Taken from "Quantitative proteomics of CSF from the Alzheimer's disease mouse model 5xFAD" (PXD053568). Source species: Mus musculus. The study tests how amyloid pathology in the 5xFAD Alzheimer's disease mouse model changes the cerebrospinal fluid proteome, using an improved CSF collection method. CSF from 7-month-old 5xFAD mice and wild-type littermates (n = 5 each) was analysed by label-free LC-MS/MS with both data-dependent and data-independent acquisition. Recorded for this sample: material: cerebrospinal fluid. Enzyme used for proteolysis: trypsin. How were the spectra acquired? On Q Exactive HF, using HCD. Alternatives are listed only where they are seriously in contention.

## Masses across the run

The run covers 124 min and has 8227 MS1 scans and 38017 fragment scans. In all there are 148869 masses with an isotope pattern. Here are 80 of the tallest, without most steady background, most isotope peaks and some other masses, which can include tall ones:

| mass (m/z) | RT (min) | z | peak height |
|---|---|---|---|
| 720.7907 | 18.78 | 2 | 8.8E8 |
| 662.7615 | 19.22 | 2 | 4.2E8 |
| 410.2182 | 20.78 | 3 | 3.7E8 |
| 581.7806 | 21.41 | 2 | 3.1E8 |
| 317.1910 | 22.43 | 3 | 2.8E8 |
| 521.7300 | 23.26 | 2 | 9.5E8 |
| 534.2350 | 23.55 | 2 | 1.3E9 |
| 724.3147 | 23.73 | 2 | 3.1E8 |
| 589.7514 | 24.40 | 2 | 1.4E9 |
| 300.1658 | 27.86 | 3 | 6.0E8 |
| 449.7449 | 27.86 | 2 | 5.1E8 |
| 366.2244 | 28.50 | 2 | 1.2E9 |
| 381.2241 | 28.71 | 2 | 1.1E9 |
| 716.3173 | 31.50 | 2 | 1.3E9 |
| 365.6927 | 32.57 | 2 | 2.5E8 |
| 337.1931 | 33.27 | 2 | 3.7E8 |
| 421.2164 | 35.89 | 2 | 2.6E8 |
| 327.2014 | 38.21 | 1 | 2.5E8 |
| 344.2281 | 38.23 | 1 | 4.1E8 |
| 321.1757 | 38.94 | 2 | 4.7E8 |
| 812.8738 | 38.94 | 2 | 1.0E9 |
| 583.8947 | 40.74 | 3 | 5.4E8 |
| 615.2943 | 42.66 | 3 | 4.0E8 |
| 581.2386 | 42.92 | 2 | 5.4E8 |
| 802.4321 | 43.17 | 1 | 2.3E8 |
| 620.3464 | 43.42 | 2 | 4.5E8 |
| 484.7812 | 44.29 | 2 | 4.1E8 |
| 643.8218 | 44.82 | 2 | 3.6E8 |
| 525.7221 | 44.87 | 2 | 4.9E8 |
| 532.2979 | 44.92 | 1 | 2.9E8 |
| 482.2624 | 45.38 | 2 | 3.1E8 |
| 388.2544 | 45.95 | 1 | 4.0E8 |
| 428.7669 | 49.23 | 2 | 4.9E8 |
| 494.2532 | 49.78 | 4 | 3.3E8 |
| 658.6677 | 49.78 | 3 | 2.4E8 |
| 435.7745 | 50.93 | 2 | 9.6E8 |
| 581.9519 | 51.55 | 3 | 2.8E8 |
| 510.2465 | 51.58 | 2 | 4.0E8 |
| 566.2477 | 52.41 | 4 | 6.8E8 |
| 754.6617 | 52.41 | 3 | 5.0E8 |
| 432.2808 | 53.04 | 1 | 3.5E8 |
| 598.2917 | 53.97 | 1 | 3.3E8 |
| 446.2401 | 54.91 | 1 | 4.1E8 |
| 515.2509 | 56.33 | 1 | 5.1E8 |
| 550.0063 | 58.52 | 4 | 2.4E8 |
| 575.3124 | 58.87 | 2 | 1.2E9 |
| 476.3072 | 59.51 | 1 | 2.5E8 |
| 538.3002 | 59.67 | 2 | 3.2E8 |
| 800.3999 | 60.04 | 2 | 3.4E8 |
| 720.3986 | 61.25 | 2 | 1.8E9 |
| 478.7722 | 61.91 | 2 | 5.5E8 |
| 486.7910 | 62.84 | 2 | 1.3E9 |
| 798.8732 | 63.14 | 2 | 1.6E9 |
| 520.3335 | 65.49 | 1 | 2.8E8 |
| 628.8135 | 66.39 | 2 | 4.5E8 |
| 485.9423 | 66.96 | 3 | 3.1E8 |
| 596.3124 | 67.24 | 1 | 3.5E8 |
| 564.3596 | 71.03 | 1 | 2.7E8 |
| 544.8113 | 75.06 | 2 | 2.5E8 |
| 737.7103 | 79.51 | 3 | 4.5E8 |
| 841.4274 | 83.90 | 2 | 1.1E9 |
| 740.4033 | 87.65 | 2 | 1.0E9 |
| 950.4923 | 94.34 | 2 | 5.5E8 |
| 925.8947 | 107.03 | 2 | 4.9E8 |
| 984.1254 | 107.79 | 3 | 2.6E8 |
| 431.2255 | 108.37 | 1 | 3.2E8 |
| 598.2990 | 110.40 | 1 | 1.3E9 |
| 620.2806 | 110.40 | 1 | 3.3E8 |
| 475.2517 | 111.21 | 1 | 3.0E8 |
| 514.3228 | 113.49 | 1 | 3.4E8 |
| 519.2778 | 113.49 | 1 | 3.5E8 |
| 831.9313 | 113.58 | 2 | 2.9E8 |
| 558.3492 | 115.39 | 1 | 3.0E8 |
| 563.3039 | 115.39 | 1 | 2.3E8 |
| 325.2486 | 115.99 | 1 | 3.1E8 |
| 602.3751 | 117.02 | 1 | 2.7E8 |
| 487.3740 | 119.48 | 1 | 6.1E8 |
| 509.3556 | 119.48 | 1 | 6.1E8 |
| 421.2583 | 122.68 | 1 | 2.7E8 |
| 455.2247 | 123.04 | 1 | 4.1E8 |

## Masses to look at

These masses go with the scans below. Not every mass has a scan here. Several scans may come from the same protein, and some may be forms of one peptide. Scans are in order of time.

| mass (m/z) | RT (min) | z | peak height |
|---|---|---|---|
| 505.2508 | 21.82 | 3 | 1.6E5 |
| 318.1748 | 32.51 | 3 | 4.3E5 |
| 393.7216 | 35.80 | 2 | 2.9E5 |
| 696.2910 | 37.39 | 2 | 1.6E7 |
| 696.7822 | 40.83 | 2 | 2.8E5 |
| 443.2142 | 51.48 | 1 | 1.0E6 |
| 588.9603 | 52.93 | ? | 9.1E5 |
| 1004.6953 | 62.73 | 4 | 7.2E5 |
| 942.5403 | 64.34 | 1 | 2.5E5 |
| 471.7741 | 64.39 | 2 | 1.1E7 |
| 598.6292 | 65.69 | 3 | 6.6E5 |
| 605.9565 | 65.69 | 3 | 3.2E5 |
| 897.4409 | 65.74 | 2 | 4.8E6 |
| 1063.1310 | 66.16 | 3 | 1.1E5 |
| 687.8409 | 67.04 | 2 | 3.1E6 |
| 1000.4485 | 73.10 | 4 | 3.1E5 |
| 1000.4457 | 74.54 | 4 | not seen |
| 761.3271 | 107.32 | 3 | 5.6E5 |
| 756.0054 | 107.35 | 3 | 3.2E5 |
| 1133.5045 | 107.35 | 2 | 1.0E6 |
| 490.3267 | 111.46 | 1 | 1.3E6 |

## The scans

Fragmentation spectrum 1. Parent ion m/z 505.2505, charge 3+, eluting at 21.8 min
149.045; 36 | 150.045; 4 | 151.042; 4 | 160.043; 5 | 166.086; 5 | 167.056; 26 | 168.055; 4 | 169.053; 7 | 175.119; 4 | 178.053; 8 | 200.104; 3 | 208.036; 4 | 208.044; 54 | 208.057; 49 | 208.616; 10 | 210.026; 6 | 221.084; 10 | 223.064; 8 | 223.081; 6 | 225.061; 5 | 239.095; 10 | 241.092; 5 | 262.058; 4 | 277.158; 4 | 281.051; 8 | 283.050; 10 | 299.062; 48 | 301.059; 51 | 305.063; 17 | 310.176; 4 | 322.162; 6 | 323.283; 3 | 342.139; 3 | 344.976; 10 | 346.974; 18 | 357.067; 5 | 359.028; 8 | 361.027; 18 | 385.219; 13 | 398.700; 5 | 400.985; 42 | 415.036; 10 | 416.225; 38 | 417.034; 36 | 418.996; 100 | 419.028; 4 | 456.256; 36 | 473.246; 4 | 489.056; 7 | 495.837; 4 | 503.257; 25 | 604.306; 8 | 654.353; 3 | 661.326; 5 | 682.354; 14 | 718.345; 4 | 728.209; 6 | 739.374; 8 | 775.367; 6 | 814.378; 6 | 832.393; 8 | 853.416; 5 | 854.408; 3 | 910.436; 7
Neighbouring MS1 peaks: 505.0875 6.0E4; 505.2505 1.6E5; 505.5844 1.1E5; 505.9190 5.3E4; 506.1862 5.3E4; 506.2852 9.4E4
Putative peptide: RLDAPEGGGGTSPSGR
Confidence: 99%
Protein: Protocadherin 7 (Pcdh7, A0A0A6YY83)
What each peak is:
| m/z | ion |
|---|---|
| 175.119 | y1 |
| 200.104 | y4-NH3²⁺ |
| 208.616 | y4²⁺ |
| 277.158 | b5²⁺ |
| 322.162 | y7-H2O²⁺ |
| 385.219 | b3 |
| 398.700 | b8²⁺ |
| 416.225 | y4 |
| 456.256 | b4 |
| 503.257 | y5 |
| 604.306 | y6 |
| 654.353 | a6 |
| 661.326 | y7 |
| 682.354 | b6 |
| 718.345 | y8 |
| 739.374 | b7 |
| 775.367 | y9 |
| 814.378 | y10-H2O |
| 832.393 | y10 |
| 853.416 | b9 |
| 910.436 | b10 |

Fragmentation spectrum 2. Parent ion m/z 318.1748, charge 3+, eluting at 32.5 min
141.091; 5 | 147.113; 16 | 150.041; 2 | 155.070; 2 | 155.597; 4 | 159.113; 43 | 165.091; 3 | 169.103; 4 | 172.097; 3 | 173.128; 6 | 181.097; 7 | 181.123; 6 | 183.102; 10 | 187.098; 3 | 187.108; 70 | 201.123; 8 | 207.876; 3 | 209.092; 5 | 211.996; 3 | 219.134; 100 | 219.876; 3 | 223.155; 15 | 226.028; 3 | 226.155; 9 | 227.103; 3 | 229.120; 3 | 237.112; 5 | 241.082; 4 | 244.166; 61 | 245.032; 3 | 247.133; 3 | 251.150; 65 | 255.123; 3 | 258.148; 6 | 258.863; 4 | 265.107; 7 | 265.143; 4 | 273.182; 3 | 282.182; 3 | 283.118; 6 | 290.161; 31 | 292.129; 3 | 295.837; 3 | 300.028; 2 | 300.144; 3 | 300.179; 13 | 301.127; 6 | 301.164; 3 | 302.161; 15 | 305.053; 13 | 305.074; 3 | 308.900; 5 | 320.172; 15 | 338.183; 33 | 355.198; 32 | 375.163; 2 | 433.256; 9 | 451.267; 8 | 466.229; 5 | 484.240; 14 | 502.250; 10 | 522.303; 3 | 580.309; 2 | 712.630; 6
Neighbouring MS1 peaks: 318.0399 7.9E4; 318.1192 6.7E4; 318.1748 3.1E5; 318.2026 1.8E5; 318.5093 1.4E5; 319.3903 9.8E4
Putative peptide: HLSLEEPK
Confidence: 99%
Protein: Insulin-like growth factor-binding protein 2 (Igfbp2, P47877)
What each peak is:
| m/z | ion |
|---|---|
| 147.113 | y1 |
| 173.128 | int. LS-CO |
| 187.108 | y3²⁺ |
| 201.123 | int. LS |
| 209.092 | int. EP-H2O |
| 223.155 | a2 |
| 226.155 | y2-H2O |
| 227.103 | int. EP |
| 244.166 | y2 |
| 251.150 | b2 |
| 320.172 | b3-H2O |
| 338.183 | b3 |
| 355.198 | y3-H2O |
| 433.256 | b4-H2O |
| 451.267 | b4 |
| 484.240 | y4-H2O |
| 502.250 | y4 |
| 580.309 | b5 |

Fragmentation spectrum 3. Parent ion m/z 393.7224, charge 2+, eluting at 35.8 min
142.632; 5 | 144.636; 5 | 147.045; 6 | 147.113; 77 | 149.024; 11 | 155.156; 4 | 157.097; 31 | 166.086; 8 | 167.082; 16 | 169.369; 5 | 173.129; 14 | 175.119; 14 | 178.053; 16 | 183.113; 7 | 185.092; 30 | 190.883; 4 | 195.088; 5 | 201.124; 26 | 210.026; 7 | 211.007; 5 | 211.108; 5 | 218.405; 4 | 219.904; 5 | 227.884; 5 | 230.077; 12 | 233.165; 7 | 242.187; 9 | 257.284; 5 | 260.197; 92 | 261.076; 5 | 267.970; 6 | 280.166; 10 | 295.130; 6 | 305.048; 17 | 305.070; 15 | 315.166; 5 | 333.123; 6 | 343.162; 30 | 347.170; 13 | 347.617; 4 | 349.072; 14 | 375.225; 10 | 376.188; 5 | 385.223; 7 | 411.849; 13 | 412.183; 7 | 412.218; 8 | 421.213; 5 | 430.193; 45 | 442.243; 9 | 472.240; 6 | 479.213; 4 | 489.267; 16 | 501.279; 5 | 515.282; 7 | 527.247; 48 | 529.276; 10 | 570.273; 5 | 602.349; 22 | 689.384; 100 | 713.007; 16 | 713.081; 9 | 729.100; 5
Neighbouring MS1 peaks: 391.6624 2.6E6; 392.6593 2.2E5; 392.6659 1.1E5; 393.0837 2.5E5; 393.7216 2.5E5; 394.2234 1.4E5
Putative peptide: PSLNDIK
Confidence: 90%
What each peak is:
| m/z | ion |
|---|---|
| 147.113 | y1 |
| 157.097 | a2 |
| 167.082 | b2-H2O |
| 173.129 | int. SL-CO |
| 183.113 | int. SL-H2O |
| 185.092 | b2 |
| 201.124 | int. SL |
| 230.077 | int. ND |
| 242.187 | y2-H2O |
| 260.197 | y2 |
| 280.166 | b3-H2O |
| 315.166 | int. SLN |
| 343.162 | int. LND |
| 375.225 | y3 |
| 412.218 | b4 |
| 430.193 | int. SLND |
| 472.240 | y4-NH3 |
| 489.267 | y4 |
| 527.247 | b5 |
| 602.349 | y5 |
| 689.384 | y6 |

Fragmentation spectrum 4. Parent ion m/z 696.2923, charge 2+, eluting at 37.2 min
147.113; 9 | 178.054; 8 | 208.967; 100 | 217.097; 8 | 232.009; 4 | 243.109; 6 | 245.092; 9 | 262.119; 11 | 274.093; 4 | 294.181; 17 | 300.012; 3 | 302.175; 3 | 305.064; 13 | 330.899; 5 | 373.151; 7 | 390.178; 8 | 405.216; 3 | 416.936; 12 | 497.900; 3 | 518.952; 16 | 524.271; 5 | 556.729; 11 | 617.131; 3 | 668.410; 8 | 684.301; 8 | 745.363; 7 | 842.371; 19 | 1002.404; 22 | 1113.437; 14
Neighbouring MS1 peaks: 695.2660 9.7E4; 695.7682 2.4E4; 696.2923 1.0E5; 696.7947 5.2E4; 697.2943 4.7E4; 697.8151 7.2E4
Putative peptide: FNQC(+57.02)GTC(+57.02)TEFK
Confidence: 99%
Protein: Cathepsin Z (Ctsz, Q9WUU7)
What each peak is:
| m/z | ion |
|---|---|
| 147.113 | y1 |
| 243.109 | int. NQ |
| 245.092 | b2-NH3 |
| 262.119 | b2 |
| 294.181 | y2 |
| 373.151 | b3-NH3 |
| 390.178 | b3 |
| 405.216 | y3-H2O |
| 524.271 | y4 |
| 556.729 | y9-H2O²⁺ |
| 684.301 | y5 |
| 842.371 | y7 |
| 1002.404 | y8 |
| 1113.437 | y9-NH3 |

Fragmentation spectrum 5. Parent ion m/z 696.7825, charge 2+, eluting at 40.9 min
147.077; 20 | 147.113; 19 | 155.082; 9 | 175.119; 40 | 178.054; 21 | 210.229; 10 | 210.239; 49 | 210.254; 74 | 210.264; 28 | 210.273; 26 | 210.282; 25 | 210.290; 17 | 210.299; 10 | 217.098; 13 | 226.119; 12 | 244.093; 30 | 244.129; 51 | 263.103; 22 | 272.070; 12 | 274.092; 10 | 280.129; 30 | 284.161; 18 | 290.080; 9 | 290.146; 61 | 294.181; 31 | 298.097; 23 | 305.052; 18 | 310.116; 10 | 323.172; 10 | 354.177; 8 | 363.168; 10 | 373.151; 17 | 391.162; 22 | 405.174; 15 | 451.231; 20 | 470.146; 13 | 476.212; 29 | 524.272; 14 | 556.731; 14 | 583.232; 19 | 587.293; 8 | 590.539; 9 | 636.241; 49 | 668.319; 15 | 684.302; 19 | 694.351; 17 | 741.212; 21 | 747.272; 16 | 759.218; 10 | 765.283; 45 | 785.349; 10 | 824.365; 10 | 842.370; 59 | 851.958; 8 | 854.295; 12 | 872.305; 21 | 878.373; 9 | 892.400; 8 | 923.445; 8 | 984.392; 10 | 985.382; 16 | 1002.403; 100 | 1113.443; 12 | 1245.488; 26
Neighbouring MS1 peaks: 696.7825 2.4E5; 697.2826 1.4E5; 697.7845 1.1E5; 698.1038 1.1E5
Against scan 4, the neutral mass is about 0.98 Da heavier. The peaks in common include that scan's y1, y2, y4, y5, y7 and y8. Moved by the same mass: scan 4's b2 to 263.103, b3 to 391.162.
Putative peptide: FN(+0.98)QC(+57.02)GTC(+57.02)TEFK
Confidence: 99%
Protein: Cathepsin Z (Ctsz, Q9WUU7)
What each peak is:
| m/z | ion |
|---|---|
| 147.113 | y1 |
| 263.103 | b2 |
| 294.181 | y2 |
| 363.168 | a3 |
| 373.151 | b3-H2O |
| 391.162 | b3 |
| 524.272 | y4 |
| 556.731 | y9-H2O²⁺ |
| 684.302 | y5 |
| 785.349 | y6 |
| 824.365 | y7-H2O |
| 842.370 | y7 |
| 984.392 | y8-H2O |
| 985.382 | y8-NH3 |
| 1002.403 | y8 |
| 1113.443 | y9-NH3 |
| 1245.488 | y10 |

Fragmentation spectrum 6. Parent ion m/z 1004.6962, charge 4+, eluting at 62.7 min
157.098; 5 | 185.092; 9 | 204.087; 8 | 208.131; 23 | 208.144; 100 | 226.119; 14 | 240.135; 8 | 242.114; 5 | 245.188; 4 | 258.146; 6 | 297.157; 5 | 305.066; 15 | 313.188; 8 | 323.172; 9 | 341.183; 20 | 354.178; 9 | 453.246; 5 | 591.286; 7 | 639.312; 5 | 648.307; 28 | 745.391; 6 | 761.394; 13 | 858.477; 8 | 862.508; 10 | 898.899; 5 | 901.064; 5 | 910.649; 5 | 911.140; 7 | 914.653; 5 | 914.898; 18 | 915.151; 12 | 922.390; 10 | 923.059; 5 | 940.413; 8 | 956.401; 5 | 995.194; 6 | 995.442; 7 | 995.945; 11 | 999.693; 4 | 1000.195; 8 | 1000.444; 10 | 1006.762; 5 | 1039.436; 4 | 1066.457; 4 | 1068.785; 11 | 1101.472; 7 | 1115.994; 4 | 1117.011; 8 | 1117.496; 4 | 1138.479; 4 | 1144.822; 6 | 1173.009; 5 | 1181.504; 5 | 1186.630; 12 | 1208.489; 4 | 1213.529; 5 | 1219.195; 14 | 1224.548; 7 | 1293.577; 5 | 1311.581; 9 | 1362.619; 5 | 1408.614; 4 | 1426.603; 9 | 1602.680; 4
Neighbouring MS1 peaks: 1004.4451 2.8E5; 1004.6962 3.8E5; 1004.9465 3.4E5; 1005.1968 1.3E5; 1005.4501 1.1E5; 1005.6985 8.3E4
Putative peptide: VGTTPQQVADSDDDHSEGGLVENHVDGTMNM(+15.99)LGGGSSAGR with an M+2 precursor
Confidence: 45%
Not ruled out: VGTTPQQVADSDDDHSEGGLVENHVDGTM(+15.99)NMLGGGSSAGR with an M+2 precursor, 40%; VGTTPQQVADSDDDHSEGGLVEN(+0.98)HVDGTM(+15.99)NMLGGGSSAGR with an M+1 precursor, 5%
Protein: Insulin-like growth factor-binding protein 2 (Igfbp2, P47877)
What each peak is (first sequence):
| m/z | ion |
|---|---|
| 157.098 | b2 |
| 240.135 | b3-H2O |
| 258.146 | b3 |
| 341.183 | b4-H2O |
| 354.178 | int. PQQ |
| 453.246 | int. PQQV |
| 591.286 | y7 |
| 639.312 | int. PQQVAD |
| 648.307 | y8 |
| 761.394 | y9 |
| 999.693 | prec-H2O⁴⁺ |
| 1101.472 | y33³⁺ |
| 1219.195 | y36³⁺ |
| 1224.548 | y25²⁺ |
| 1293.577 | y14-H2O |
| 1311.581 | y14 |
| 1362.619 | y15-CH4SO |
| 1426.603 | y15 |

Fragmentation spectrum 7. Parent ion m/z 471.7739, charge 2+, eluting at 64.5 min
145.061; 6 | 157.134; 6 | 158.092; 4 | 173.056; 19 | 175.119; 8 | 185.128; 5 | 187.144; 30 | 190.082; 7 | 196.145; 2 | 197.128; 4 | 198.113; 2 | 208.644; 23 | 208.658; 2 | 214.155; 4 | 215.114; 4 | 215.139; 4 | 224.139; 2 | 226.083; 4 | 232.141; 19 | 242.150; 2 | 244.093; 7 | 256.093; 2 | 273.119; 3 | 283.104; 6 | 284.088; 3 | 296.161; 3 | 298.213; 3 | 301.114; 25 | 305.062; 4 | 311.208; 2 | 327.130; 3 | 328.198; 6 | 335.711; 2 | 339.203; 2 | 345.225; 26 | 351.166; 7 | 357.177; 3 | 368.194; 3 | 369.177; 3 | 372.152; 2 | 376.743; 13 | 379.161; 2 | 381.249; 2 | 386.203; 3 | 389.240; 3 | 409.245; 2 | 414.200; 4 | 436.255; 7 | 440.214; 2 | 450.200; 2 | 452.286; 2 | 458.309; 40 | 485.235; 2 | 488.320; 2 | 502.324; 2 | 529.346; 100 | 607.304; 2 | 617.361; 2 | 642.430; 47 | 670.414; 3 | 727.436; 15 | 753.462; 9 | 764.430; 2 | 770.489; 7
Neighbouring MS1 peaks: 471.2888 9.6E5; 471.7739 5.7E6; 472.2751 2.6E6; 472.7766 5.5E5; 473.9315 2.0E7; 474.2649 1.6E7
Putative peptide: GDQLALLGR
Confidence: 99%
Protein: Cathepsin Z (Ctsz, Q9WUU7)
What each peak is:
| m/z | ion |
|---|---|
| 145.061 | a2 |
| 157.134 | int. LA-CO |
| 158.092 | y1-NH3 |
| 173.056 | b2 |
| 175.119 | y1 |
| 185.128 | int. LA |
| 214.155 | int. QL-CO |
| 215.114 | y2-NH3 |
| 232.141 | y2 |
| 242.150 | int. QL |
| 244.093 | int. DQ |
| 273.119 | a3 |
| 283.104 | b3-H2O |
| 284.088 | b3-NH3 |
| 298.213 | int. LAL |
| 301.114 | b3 |
| 328.198 | y3-NH3 |
| 345.225 | y3 |
| 357.177 | int. DQL |
| 386.203 | a4 |
| 414.200 | b4 |
| 458.309 | y4 |
| 485.235 | b5 |
| 529.346 | y5 |
| 642.430 | y6 |
| 753.462 | y7-NH3 |
| 770.489 | y7 |

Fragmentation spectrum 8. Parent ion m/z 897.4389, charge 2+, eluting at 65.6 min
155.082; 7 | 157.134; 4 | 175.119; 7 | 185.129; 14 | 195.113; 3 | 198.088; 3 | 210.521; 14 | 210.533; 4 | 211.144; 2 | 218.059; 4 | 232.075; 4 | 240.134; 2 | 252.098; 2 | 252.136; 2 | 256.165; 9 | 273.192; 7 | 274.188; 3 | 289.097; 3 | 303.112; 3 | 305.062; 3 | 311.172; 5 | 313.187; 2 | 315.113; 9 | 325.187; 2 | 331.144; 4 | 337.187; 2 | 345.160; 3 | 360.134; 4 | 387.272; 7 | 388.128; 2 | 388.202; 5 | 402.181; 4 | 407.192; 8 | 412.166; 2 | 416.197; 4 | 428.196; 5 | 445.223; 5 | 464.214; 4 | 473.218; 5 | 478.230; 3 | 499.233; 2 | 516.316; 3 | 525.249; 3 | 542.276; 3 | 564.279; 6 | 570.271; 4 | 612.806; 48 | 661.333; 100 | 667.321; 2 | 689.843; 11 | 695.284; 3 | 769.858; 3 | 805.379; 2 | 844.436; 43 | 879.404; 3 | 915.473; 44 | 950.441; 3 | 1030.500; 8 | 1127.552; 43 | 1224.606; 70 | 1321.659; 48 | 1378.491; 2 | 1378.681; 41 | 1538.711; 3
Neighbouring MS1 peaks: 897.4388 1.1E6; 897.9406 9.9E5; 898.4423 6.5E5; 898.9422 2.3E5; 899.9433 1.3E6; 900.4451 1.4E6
Putative peptide: LAAC(+57.02)GPPPDAPC(+57.02)AELVR
Confidence: 99%
Protein: Insulin-like growth factor-binding protein 2 (Igfbp2, P47877)
What each peak is:
| m/z | ion |
|---|---|
| 155.082 | int. GP |
| 157.134 | a2 |
| 175.119 | y1 |
| 185.129 | b2 |
| 195.113 | int. PP |
| 218.059 | int. C(+57.02)G |
| 232.075 | int. AC(+57.02) |
| 252.136 | int. GPP |
| 256.165 | b3 |
| 274.188 | y2 |
| 289.097 | int. AC(+57.02)G |
| 303.112 | int. AAC(+57.02) |
| 315.113 | int. C(+57.02)GP |
| 360.134 | int. AAC(+57.02)G |
| 387.272 | y3 |
| 388.202 | a4 |
| 407.192 | int. PPPD |
| 412.166 | int. C(+57.02)GPP |
| 416.197 | b4 |
| 445.223 | a5 |
| 473.218 | b5 |
| 478.230 | int. PPPDA |
| 516.316 | y4 |
| 542.276 | a6 |
| 564.279 | y10²⁺ |
| 570.271 | b6 |
| 612.806 | y11²⁺ |
| 661.333 | y12²⁺ |
| 667.321 | b7 |
| 689.843 | y13²⁺ |
| 769.858 | y14²⁺ |
| 805.379 | y15²⁺ |
| 844.436 | y7 |
| 879.404 | b9 |
| 915.473 | y8 |
| 950.441 | b10 |
| 1030.500 | y9 |
| 1127.552 | y10 |
| 1224.606 | y11 |
| 1321.659 | y12 |
| 1378.681 | y13 |
| 1538.711 | y14 |

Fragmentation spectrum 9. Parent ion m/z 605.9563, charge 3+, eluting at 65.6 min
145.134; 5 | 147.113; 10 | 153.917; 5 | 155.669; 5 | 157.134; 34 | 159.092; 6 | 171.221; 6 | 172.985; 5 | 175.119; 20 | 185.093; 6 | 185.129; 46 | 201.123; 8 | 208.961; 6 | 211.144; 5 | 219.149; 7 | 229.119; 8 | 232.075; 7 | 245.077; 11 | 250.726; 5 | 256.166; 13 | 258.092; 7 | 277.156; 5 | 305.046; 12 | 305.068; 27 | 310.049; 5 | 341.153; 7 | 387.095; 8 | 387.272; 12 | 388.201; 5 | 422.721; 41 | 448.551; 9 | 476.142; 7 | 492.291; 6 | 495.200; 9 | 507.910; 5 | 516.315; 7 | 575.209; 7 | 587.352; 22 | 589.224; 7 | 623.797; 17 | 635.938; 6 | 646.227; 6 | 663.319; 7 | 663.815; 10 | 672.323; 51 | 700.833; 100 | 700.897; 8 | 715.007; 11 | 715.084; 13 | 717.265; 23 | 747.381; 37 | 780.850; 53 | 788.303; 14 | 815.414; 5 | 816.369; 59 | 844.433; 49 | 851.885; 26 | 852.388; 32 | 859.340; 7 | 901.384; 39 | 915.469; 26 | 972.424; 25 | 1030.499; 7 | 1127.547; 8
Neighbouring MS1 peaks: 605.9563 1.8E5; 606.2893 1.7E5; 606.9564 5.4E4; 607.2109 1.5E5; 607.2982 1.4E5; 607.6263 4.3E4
Putative peptide: unidentified

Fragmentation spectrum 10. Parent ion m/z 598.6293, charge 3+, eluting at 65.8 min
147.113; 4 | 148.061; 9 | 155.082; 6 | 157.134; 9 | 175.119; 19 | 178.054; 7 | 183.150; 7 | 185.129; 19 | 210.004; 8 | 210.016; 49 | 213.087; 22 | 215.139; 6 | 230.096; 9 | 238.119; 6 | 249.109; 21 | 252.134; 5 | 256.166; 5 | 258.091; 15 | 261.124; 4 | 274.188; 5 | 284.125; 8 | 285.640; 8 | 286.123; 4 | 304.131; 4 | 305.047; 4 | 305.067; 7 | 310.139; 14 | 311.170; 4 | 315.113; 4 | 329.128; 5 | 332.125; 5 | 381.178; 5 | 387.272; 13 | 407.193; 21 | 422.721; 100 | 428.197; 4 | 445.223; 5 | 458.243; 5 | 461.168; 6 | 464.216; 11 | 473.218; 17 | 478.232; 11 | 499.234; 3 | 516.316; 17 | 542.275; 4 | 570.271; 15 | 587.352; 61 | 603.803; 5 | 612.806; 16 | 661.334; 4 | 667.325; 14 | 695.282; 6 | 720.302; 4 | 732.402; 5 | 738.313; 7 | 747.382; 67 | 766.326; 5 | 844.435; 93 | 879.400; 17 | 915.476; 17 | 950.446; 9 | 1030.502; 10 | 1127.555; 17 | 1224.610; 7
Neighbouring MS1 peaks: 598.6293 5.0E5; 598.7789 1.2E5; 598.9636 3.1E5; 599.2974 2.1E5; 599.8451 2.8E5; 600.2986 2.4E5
Same neutral mass as scan 8, in a different charge state and at about the same time. Recurring here: that scan's y4, y7, y8, y9, y10, y11, y11²⁺ and y12²⁺.
Putative peptide: LAAC(+57.02)GPPPDAPC(+57.02)AELVR
Confidence: 99%
Protein: Insulin-like growth factor-binding protein 2 (Igfbp2, P47877)
What each peak is:
| m/z | ion |
|---|---|
| 155.082 | int. GP |
| 157.134 | a2 |
| 175.119 | y1 |
| 185.129 | b2 |
| 213.087 | int. PD |
| 230.096 | int. PC(+57.02)-CO |
| 252.134 | int. GPP |
| 256.166 | b3 |
| 258.091 | int. PC(+57.02) |
| 274.188 | y2 |
| 284.125 | int. PDA |
| 310.139 | int. PPD |
| 315.113 | int. C(+57.02)GP |
| 329.128 | int. APC(+57.02) |
| 381.178 | int. PPDA |
| 387.272 | y3 |
| 407.193 | int. PPPD |
| 422.721 | y7²⁺ |
| 445.223 | a5 |
| 458.243 | y8²⁺ |
| 473.218 | b5 |
| 478.232 | int. PPPDA |
| 516.316 | y4 |
| 542.275 | a6 |
| 570.271 | b6 |
| 587.352 | y5 |
| 603.803 | y11-H2O²⁺ |
| 612.806 | y11²⁺ |
| 661.334 | y12²⁺ |
| 667.325 | b7 |
| 747.382 | y6 |
| 844.435 | y7 |
| 879.400 | b9 |
| 915.476 | y8 |
| 950.446 | b10 |
| 1030.502 | y9 |
| 1127.555 | y10 |
| 1224.610 | y11 |

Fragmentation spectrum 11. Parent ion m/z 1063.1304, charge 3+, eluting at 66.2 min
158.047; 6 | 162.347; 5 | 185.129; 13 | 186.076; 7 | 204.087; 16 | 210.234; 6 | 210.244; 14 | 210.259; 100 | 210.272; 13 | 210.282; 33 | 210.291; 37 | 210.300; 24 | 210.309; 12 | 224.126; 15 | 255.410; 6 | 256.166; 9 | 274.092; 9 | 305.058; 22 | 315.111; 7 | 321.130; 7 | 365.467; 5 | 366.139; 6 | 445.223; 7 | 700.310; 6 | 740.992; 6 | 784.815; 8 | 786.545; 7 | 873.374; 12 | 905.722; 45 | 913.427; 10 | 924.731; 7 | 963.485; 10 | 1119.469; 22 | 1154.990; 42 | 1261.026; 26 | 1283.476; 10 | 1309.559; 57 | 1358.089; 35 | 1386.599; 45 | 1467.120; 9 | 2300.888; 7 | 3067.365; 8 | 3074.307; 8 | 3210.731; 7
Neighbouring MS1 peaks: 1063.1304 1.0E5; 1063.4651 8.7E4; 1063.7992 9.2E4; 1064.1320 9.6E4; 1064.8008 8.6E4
Compared with scan 10, this peptide measures about 1393.50 Da heavier. Shared peaks include scan 10's b2 and b3. Moved by the same mass, divided by the ion's charge: scan 10's y7²⁺ to 1119.469 (y19²⁺ here), y8²⁺ to 1154.990 (y20²⁺ here), y11²⁺ to 1309.559 (y23²⁺ here), y12²⁺ to 1358.089 (y24²⁺ here).
Putative peptide: LAAC(+57.02)GPPPDAPC(+57.02)AELVREPGC(+57.02)GC(+57.02)C(+57.02)SVC(+57.02)AR
Confidence: 90%
Protein: Insulin-like growth factor-binding protein 2 (Igfbp2, P47877)
What each peak is:
| m/z | ion |
|---|---|
| 185.129 | b2 |
| 256.166 | b3 |
| 315.111 | int. C(+57.02)GP |
| 784.815 | y13²⁺ |
| 1119.469 | y19²⁺ |
| 1154.990 | y20²⁺ |
| 1261.026 | y22²⁺ |
| 1283.476 | y11 |
| 1309.559 | y23²⁺ |
| 1358.089 | y24²⁺ |
| 1386.599 | y25²⁺ |
| 3074.307 | y28 |

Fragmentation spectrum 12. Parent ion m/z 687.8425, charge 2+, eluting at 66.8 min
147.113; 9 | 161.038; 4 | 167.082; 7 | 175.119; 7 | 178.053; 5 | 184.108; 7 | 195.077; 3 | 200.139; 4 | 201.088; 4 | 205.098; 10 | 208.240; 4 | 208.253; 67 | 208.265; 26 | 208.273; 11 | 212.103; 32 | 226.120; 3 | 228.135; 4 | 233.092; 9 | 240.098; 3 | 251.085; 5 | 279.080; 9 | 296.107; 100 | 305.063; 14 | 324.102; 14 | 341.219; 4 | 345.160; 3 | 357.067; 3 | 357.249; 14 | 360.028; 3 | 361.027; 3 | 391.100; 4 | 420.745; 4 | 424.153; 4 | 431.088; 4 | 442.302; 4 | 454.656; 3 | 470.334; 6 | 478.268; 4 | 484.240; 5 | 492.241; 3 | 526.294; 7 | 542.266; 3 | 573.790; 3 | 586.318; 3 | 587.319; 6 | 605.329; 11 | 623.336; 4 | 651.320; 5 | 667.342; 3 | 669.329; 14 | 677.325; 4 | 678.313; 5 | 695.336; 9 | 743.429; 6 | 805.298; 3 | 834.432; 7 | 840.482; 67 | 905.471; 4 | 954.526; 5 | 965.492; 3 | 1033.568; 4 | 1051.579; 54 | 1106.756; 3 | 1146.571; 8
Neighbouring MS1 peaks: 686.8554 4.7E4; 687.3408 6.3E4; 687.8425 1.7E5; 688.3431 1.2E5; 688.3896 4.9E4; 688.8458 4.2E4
Putative peptide: C(+57.02)YPNPGSELPLK
Confidence: 99%
Protein: Insulin-like growth factor-binding protein 2 (Igfbp2, P47877)
What each peak is:
| m/z | ion |
|---|---|
| 147.113 | y1 |
| 184.108 | int. PN-CO |
| 212.103 | int. PN |
| 296.107 | a2 |
| 324.102 | b2 |
| 357.249 | y3 |
| 420.745 | y8²⁺ |
| 470.334 | y4 |
| 484.240 | int. PGSEL |
| 526.294 | y10²⁺ |
| 743.429 | y7 |
| 840.482 | y8 |
| 954.526 | y9 |
| 1033.568 | y10-H2O |
| 1051.579 | y10 |

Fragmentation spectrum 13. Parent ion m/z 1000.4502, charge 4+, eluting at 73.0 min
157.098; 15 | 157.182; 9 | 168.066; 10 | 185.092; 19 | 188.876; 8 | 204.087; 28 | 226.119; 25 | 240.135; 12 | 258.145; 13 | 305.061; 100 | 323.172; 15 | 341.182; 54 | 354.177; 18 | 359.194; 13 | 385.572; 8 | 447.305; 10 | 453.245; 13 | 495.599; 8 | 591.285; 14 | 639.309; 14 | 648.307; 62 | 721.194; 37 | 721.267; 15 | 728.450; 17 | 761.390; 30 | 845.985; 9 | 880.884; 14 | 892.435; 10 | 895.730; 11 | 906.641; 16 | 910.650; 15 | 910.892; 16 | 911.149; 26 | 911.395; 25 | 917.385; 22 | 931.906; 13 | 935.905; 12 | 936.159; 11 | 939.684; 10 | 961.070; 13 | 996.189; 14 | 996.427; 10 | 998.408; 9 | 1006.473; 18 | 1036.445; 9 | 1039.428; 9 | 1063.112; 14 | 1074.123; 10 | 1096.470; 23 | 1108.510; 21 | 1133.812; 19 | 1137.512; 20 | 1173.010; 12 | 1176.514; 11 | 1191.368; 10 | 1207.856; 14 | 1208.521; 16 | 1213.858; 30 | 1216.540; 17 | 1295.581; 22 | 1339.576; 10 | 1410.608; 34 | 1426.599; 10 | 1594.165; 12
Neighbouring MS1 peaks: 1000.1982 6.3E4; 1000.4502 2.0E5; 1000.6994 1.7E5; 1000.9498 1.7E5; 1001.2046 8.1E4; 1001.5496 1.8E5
Putative peptide: VGTTPQQVADSDDDHSEGGLVENHVDGTMNMLGGGSSAGR with an M+1 precursor
Confidence: 90%
Protein: Insulin-like growth factor-binding protein 2 (Igfbp2, P47877)
What each peak is:
| m/z | ion |
|---|---|
| 157.098 | b2 |
| 226.119 | int. PQ |
| 240.135 | b3-H2O |
| 258.145 | b3 |
| 341.182 | b4-H2O |
| 354.177 | int. PQQ |
| 359.194 | b4 |
| 453.245 | int. PQQV |
| 591.285 | y7 |
| 639.309 | int. PQQVAD |
| 648.307 | y8 |
| 761.390 | y9 |
| 892.435 | y10 |
| 935.905 | y37⁴⁺ |
| 936.159 | y37⁴⁺ iso1 |
| 996.427 | b20-H2O²⁺ |
| 1006.473 | y11 |
| 1039.428 | y31³⁺ |
| 1063.112 | y32³⁺ |
| 1108.510 | y23²⁺ |
| 1137.512 | y12 |
| 1176.514 | b23²⁺ |
| 1213.858 | y36³⁺ |
| 1216.540 | y25²⁺ |
| 1295.581 | y14 |
| 1410.608 | y15 |
| 1594.165 | y32²⁺ |

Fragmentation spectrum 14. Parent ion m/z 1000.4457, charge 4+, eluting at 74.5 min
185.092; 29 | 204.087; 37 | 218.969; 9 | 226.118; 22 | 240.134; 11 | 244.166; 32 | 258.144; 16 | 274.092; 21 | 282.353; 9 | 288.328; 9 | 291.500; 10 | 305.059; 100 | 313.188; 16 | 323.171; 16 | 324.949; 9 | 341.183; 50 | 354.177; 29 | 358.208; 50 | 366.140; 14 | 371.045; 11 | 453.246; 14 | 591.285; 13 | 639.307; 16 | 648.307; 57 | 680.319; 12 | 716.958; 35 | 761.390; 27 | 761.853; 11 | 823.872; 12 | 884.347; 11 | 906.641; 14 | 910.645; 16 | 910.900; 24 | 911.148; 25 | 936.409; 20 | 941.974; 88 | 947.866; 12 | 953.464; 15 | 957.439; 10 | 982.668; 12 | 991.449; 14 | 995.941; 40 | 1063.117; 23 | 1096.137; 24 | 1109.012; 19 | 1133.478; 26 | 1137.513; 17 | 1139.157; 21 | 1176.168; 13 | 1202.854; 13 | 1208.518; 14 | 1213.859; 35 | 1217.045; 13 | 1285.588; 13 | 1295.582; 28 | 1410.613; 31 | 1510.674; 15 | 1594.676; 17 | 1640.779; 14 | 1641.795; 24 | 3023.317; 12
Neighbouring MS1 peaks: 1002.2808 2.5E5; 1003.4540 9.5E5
Putative peptide: VGTTPQQVADSDDDHSEGGLVEN(+0.98)HVDGTMNMLGGGSSAGR
Confidence: 65%
Not ruled out: VGTTPQQVADSDDDHSEGGLVENHVDGTMNMLGGGSSAGR with an M+1 precursor, 15%
A deamidated peptide is hard to tell from a heavier isotope of the unmodified one.
Protein: Insulin-like growth factor-binding protein 2 (Igfbp2, P47877), if the peptide is right
What each peak is (first sequence):
| m/z | ion |
|---|---|
| 240.134 | b3-H2O |
| 258.144 | b3 |
| 341.183 | b4-H2O |
| 354.177 | int. PQQ |
| 453.246 | int. PQQV |
| 591.285 | y7 |
| 639.307 | int. PQQVAD |
| 648.307 | y8 |
| 761.390 | y9 |
| 823.872 | y17²⁺ |
| 995.941 | prec-H2O⁴⁺ |
| 1109.012 | y23²⁺ |
| 1137.513 | y12 |
| 1139.157 | y34³⁺ |
| 1208.518 | y25-NH3²⁺ |
| 1217.045 | y25²⁺ |
| 1285.588 | y26²⁺ |
| 1295.582 | y14 |
| 1410.613 | y15 |
| 1594.676 | y32²⁺ |

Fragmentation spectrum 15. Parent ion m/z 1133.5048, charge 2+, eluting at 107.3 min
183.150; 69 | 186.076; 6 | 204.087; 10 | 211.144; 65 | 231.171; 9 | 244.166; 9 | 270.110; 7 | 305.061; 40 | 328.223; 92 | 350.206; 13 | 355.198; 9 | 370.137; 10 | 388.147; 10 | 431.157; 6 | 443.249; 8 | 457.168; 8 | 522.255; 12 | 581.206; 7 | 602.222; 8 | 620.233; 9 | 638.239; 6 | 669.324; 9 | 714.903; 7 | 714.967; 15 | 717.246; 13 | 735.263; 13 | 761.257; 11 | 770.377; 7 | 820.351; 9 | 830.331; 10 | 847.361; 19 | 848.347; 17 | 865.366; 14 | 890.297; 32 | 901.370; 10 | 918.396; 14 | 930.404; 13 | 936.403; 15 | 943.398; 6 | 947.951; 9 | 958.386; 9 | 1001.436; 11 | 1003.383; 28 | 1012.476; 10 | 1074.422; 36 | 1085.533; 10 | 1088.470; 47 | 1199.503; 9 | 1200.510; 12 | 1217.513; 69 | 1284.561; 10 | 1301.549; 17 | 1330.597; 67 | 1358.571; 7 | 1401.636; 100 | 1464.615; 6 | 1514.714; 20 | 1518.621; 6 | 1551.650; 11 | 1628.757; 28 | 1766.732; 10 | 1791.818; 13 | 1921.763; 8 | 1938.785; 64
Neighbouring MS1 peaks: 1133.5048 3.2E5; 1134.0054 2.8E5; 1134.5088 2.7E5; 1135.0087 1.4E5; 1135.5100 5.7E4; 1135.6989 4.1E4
Putative peptide: GGTGDSYNLAIESAC(+57.02)TFGDPIV + a sodium ion in place of a proton (+21.982 Da) (site open)
Confidence: 90%
Protein: Cathepsin Z (Ctsz, Q9WUU7)
What each peak is:
| m/z | ion |
|---|---|
| 183.150 | int. PI-CO |
| 211.144 | int. PI |
| 231.171 | y2 |
| 328.223 | y3 |
| 370.137 | b5-H2O |
| 388.147 | b5 |
| 457.168 | b6-H2O |
| 522.255 | y5 |
| 620.233 | b7-H2O |
| 638.239 | b7 |
| 669.324 | y6 |
| 735.263 | b8-NH3 |
| 770.377 | y7 |
| 847.361 | b9-H2O |
| 848.347 | b9-NH3 |
| 865.366 | b9 |
| 918.396 | b10-H2O |
| 930.404 | y8 |
| 936.403 | b10 |
| 1001.436 | y9 |
| 1088.470 | y10 |
| 1199.503 | y11-H2O |
| 1200.510 | y11-H2O iso1 |
| 1217.513 | y11 |
| 1330.597 | y12 |
| 1401.636 | y13 |
| 1514.714 | y14 |
| 1628.757 | y15 |
| 1791.818 | y16 |
| 1921.763 | b19-NH3 |
| 1938.785 | b19 |

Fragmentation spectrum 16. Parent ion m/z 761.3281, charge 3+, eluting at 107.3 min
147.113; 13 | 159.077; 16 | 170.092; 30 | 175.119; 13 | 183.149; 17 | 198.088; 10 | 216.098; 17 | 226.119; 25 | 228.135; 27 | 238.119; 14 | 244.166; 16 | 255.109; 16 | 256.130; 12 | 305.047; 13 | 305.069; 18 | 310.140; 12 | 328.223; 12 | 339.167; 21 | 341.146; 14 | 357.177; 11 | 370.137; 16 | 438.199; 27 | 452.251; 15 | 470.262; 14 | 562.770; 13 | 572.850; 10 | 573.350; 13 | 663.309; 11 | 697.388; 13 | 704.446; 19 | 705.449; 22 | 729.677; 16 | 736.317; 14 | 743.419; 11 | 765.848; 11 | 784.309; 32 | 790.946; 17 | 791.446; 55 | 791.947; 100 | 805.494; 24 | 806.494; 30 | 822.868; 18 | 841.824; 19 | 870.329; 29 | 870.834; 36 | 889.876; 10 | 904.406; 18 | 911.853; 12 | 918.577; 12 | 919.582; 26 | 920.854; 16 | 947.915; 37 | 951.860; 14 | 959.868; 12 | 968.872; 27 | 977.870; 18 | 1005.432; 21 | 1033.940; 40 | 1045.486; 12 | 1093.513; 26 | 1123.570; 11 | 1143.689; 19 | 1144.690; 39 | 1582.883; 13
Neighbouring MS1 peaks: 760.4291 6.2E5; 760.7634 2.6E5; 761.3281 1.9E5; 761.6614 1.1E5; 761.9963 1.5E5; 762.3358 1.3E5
Putative peptide: GGTGDSYNLAIESAC(+57.02)TFGDPIV + a potassium ion in place of a proton (+37.956 Da) (site open)
Confidence: 40%
Protein: Cathepsin Z (Ctsz, Q9WUU7), if the peptide is right
What each peak is:
| m/z | ion |
|---|---|
| 198.088 | b3-H2O |
| 216.098 | b3 |
| 255.109 | b4-H2O |
| 328.223 | y3 |
| 370.137 | b5-H2O |

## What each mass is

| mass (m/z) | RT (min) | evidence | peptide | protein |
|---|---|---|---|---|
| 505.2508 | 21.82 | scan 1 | RLDAPEGGGGTSPSGR | Pcdh7 |
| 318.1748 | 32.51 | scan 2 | HLSLEEPK | Igfbp2 |
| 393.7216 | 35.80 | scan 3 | PSLNDIK | - |
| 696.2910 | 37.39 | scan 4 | FNQC(+57.02)GTC(+57.02)TEFK | Ctsz |
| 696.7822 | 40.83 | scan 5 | FN(+0.98)QC(+57.02)GTC(+57.02)TEFK | Ctsz |
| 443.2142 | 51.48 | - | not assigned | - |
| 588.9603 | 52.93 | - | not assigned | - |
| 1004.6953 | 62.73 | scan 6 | VGTTPQQVADSDDDHSEGGLVENHVDGTMNM(+15.99)LGGGSSAGR with an M+2 precursor (modification uncertain) | Igfbp2 |
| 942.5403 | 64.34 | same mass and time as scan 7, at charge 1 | GDQLALLGR | Ctsz |
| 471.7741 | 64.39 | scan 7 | GDQLALLGR | Ctsz |
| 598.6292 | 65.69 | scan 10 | LAAC(+57.02)GPPPDAPC(+57.02)AELVR | Igfbp2 |
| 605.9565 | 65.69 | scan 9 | not assigned | - |
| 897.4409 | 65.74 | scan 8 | LAAC(+57.02)GPPPDAPC(+57.02)AELVR | Igfbp2 |
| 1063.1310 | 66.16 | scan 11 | LAAC(+57.02)GPPPDAPC(+57.02)AELVREPGC(+57.02)GC(+57.02)C(+57.02)SVC(+57.02)AR | Igfbp2 |
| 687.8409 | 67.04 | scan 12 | C(+57.02)YPNPGSELPLK | Igfbp2 |
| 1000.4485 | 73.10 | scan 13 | VGTTPQQVADSDDDHSEGGLVENHVDGTMNMLGGGSSAGR with an M+1 precursor | Igfbp2 |
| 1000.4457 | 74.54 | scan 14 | VGTTPQQVADSDDDHSEGGLVEN(+0.98)HVDGTMNMLGGGSSAGR (uncertain) | Igfbp2, if the peptide is right |
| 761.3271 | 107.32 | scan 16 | GGTGDSYNLAIESAC(+57.02)TFGDPIV with a potassium ion in place of a proton (+37.956 Da) (unlocalised) (only a guess) | Ctsz, if the peptide is right |
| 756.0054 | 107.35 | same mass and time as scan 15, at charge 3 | GGTGDSYNLAIESAC(+57.02)TFGDPIV + a sodium ion in place of a proton (+21.982 Da) (site open) | Ctsz |
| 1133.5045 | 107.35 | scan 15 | GGTGDSYNLAIESAC(+57.02)TFGDPIV, carrying a sodium ion in place of a proton (+21.982 Da) at an undetermined site | Ctsz |
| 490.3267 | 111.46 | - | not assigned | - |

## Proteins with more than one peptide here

- Scans 2, 6, 8, 10, 11, 12 and 13: 5 peptides of Insulin-like growth factor-binding protein 2 (Igfbp2, P47877). These scans cover residues 48-76, 95-106, 120-159 and 189-196 of its 305 residues. Scan 14 may belong here too.
- Scans 4, 5, 7 and 15: 3 peptides of Cathepsin Z (Ctsz, Q9WUU7). These scans cover residues 41-49, 169-179 and 285-306 of its 306 residues. Scan 16 may belong here too.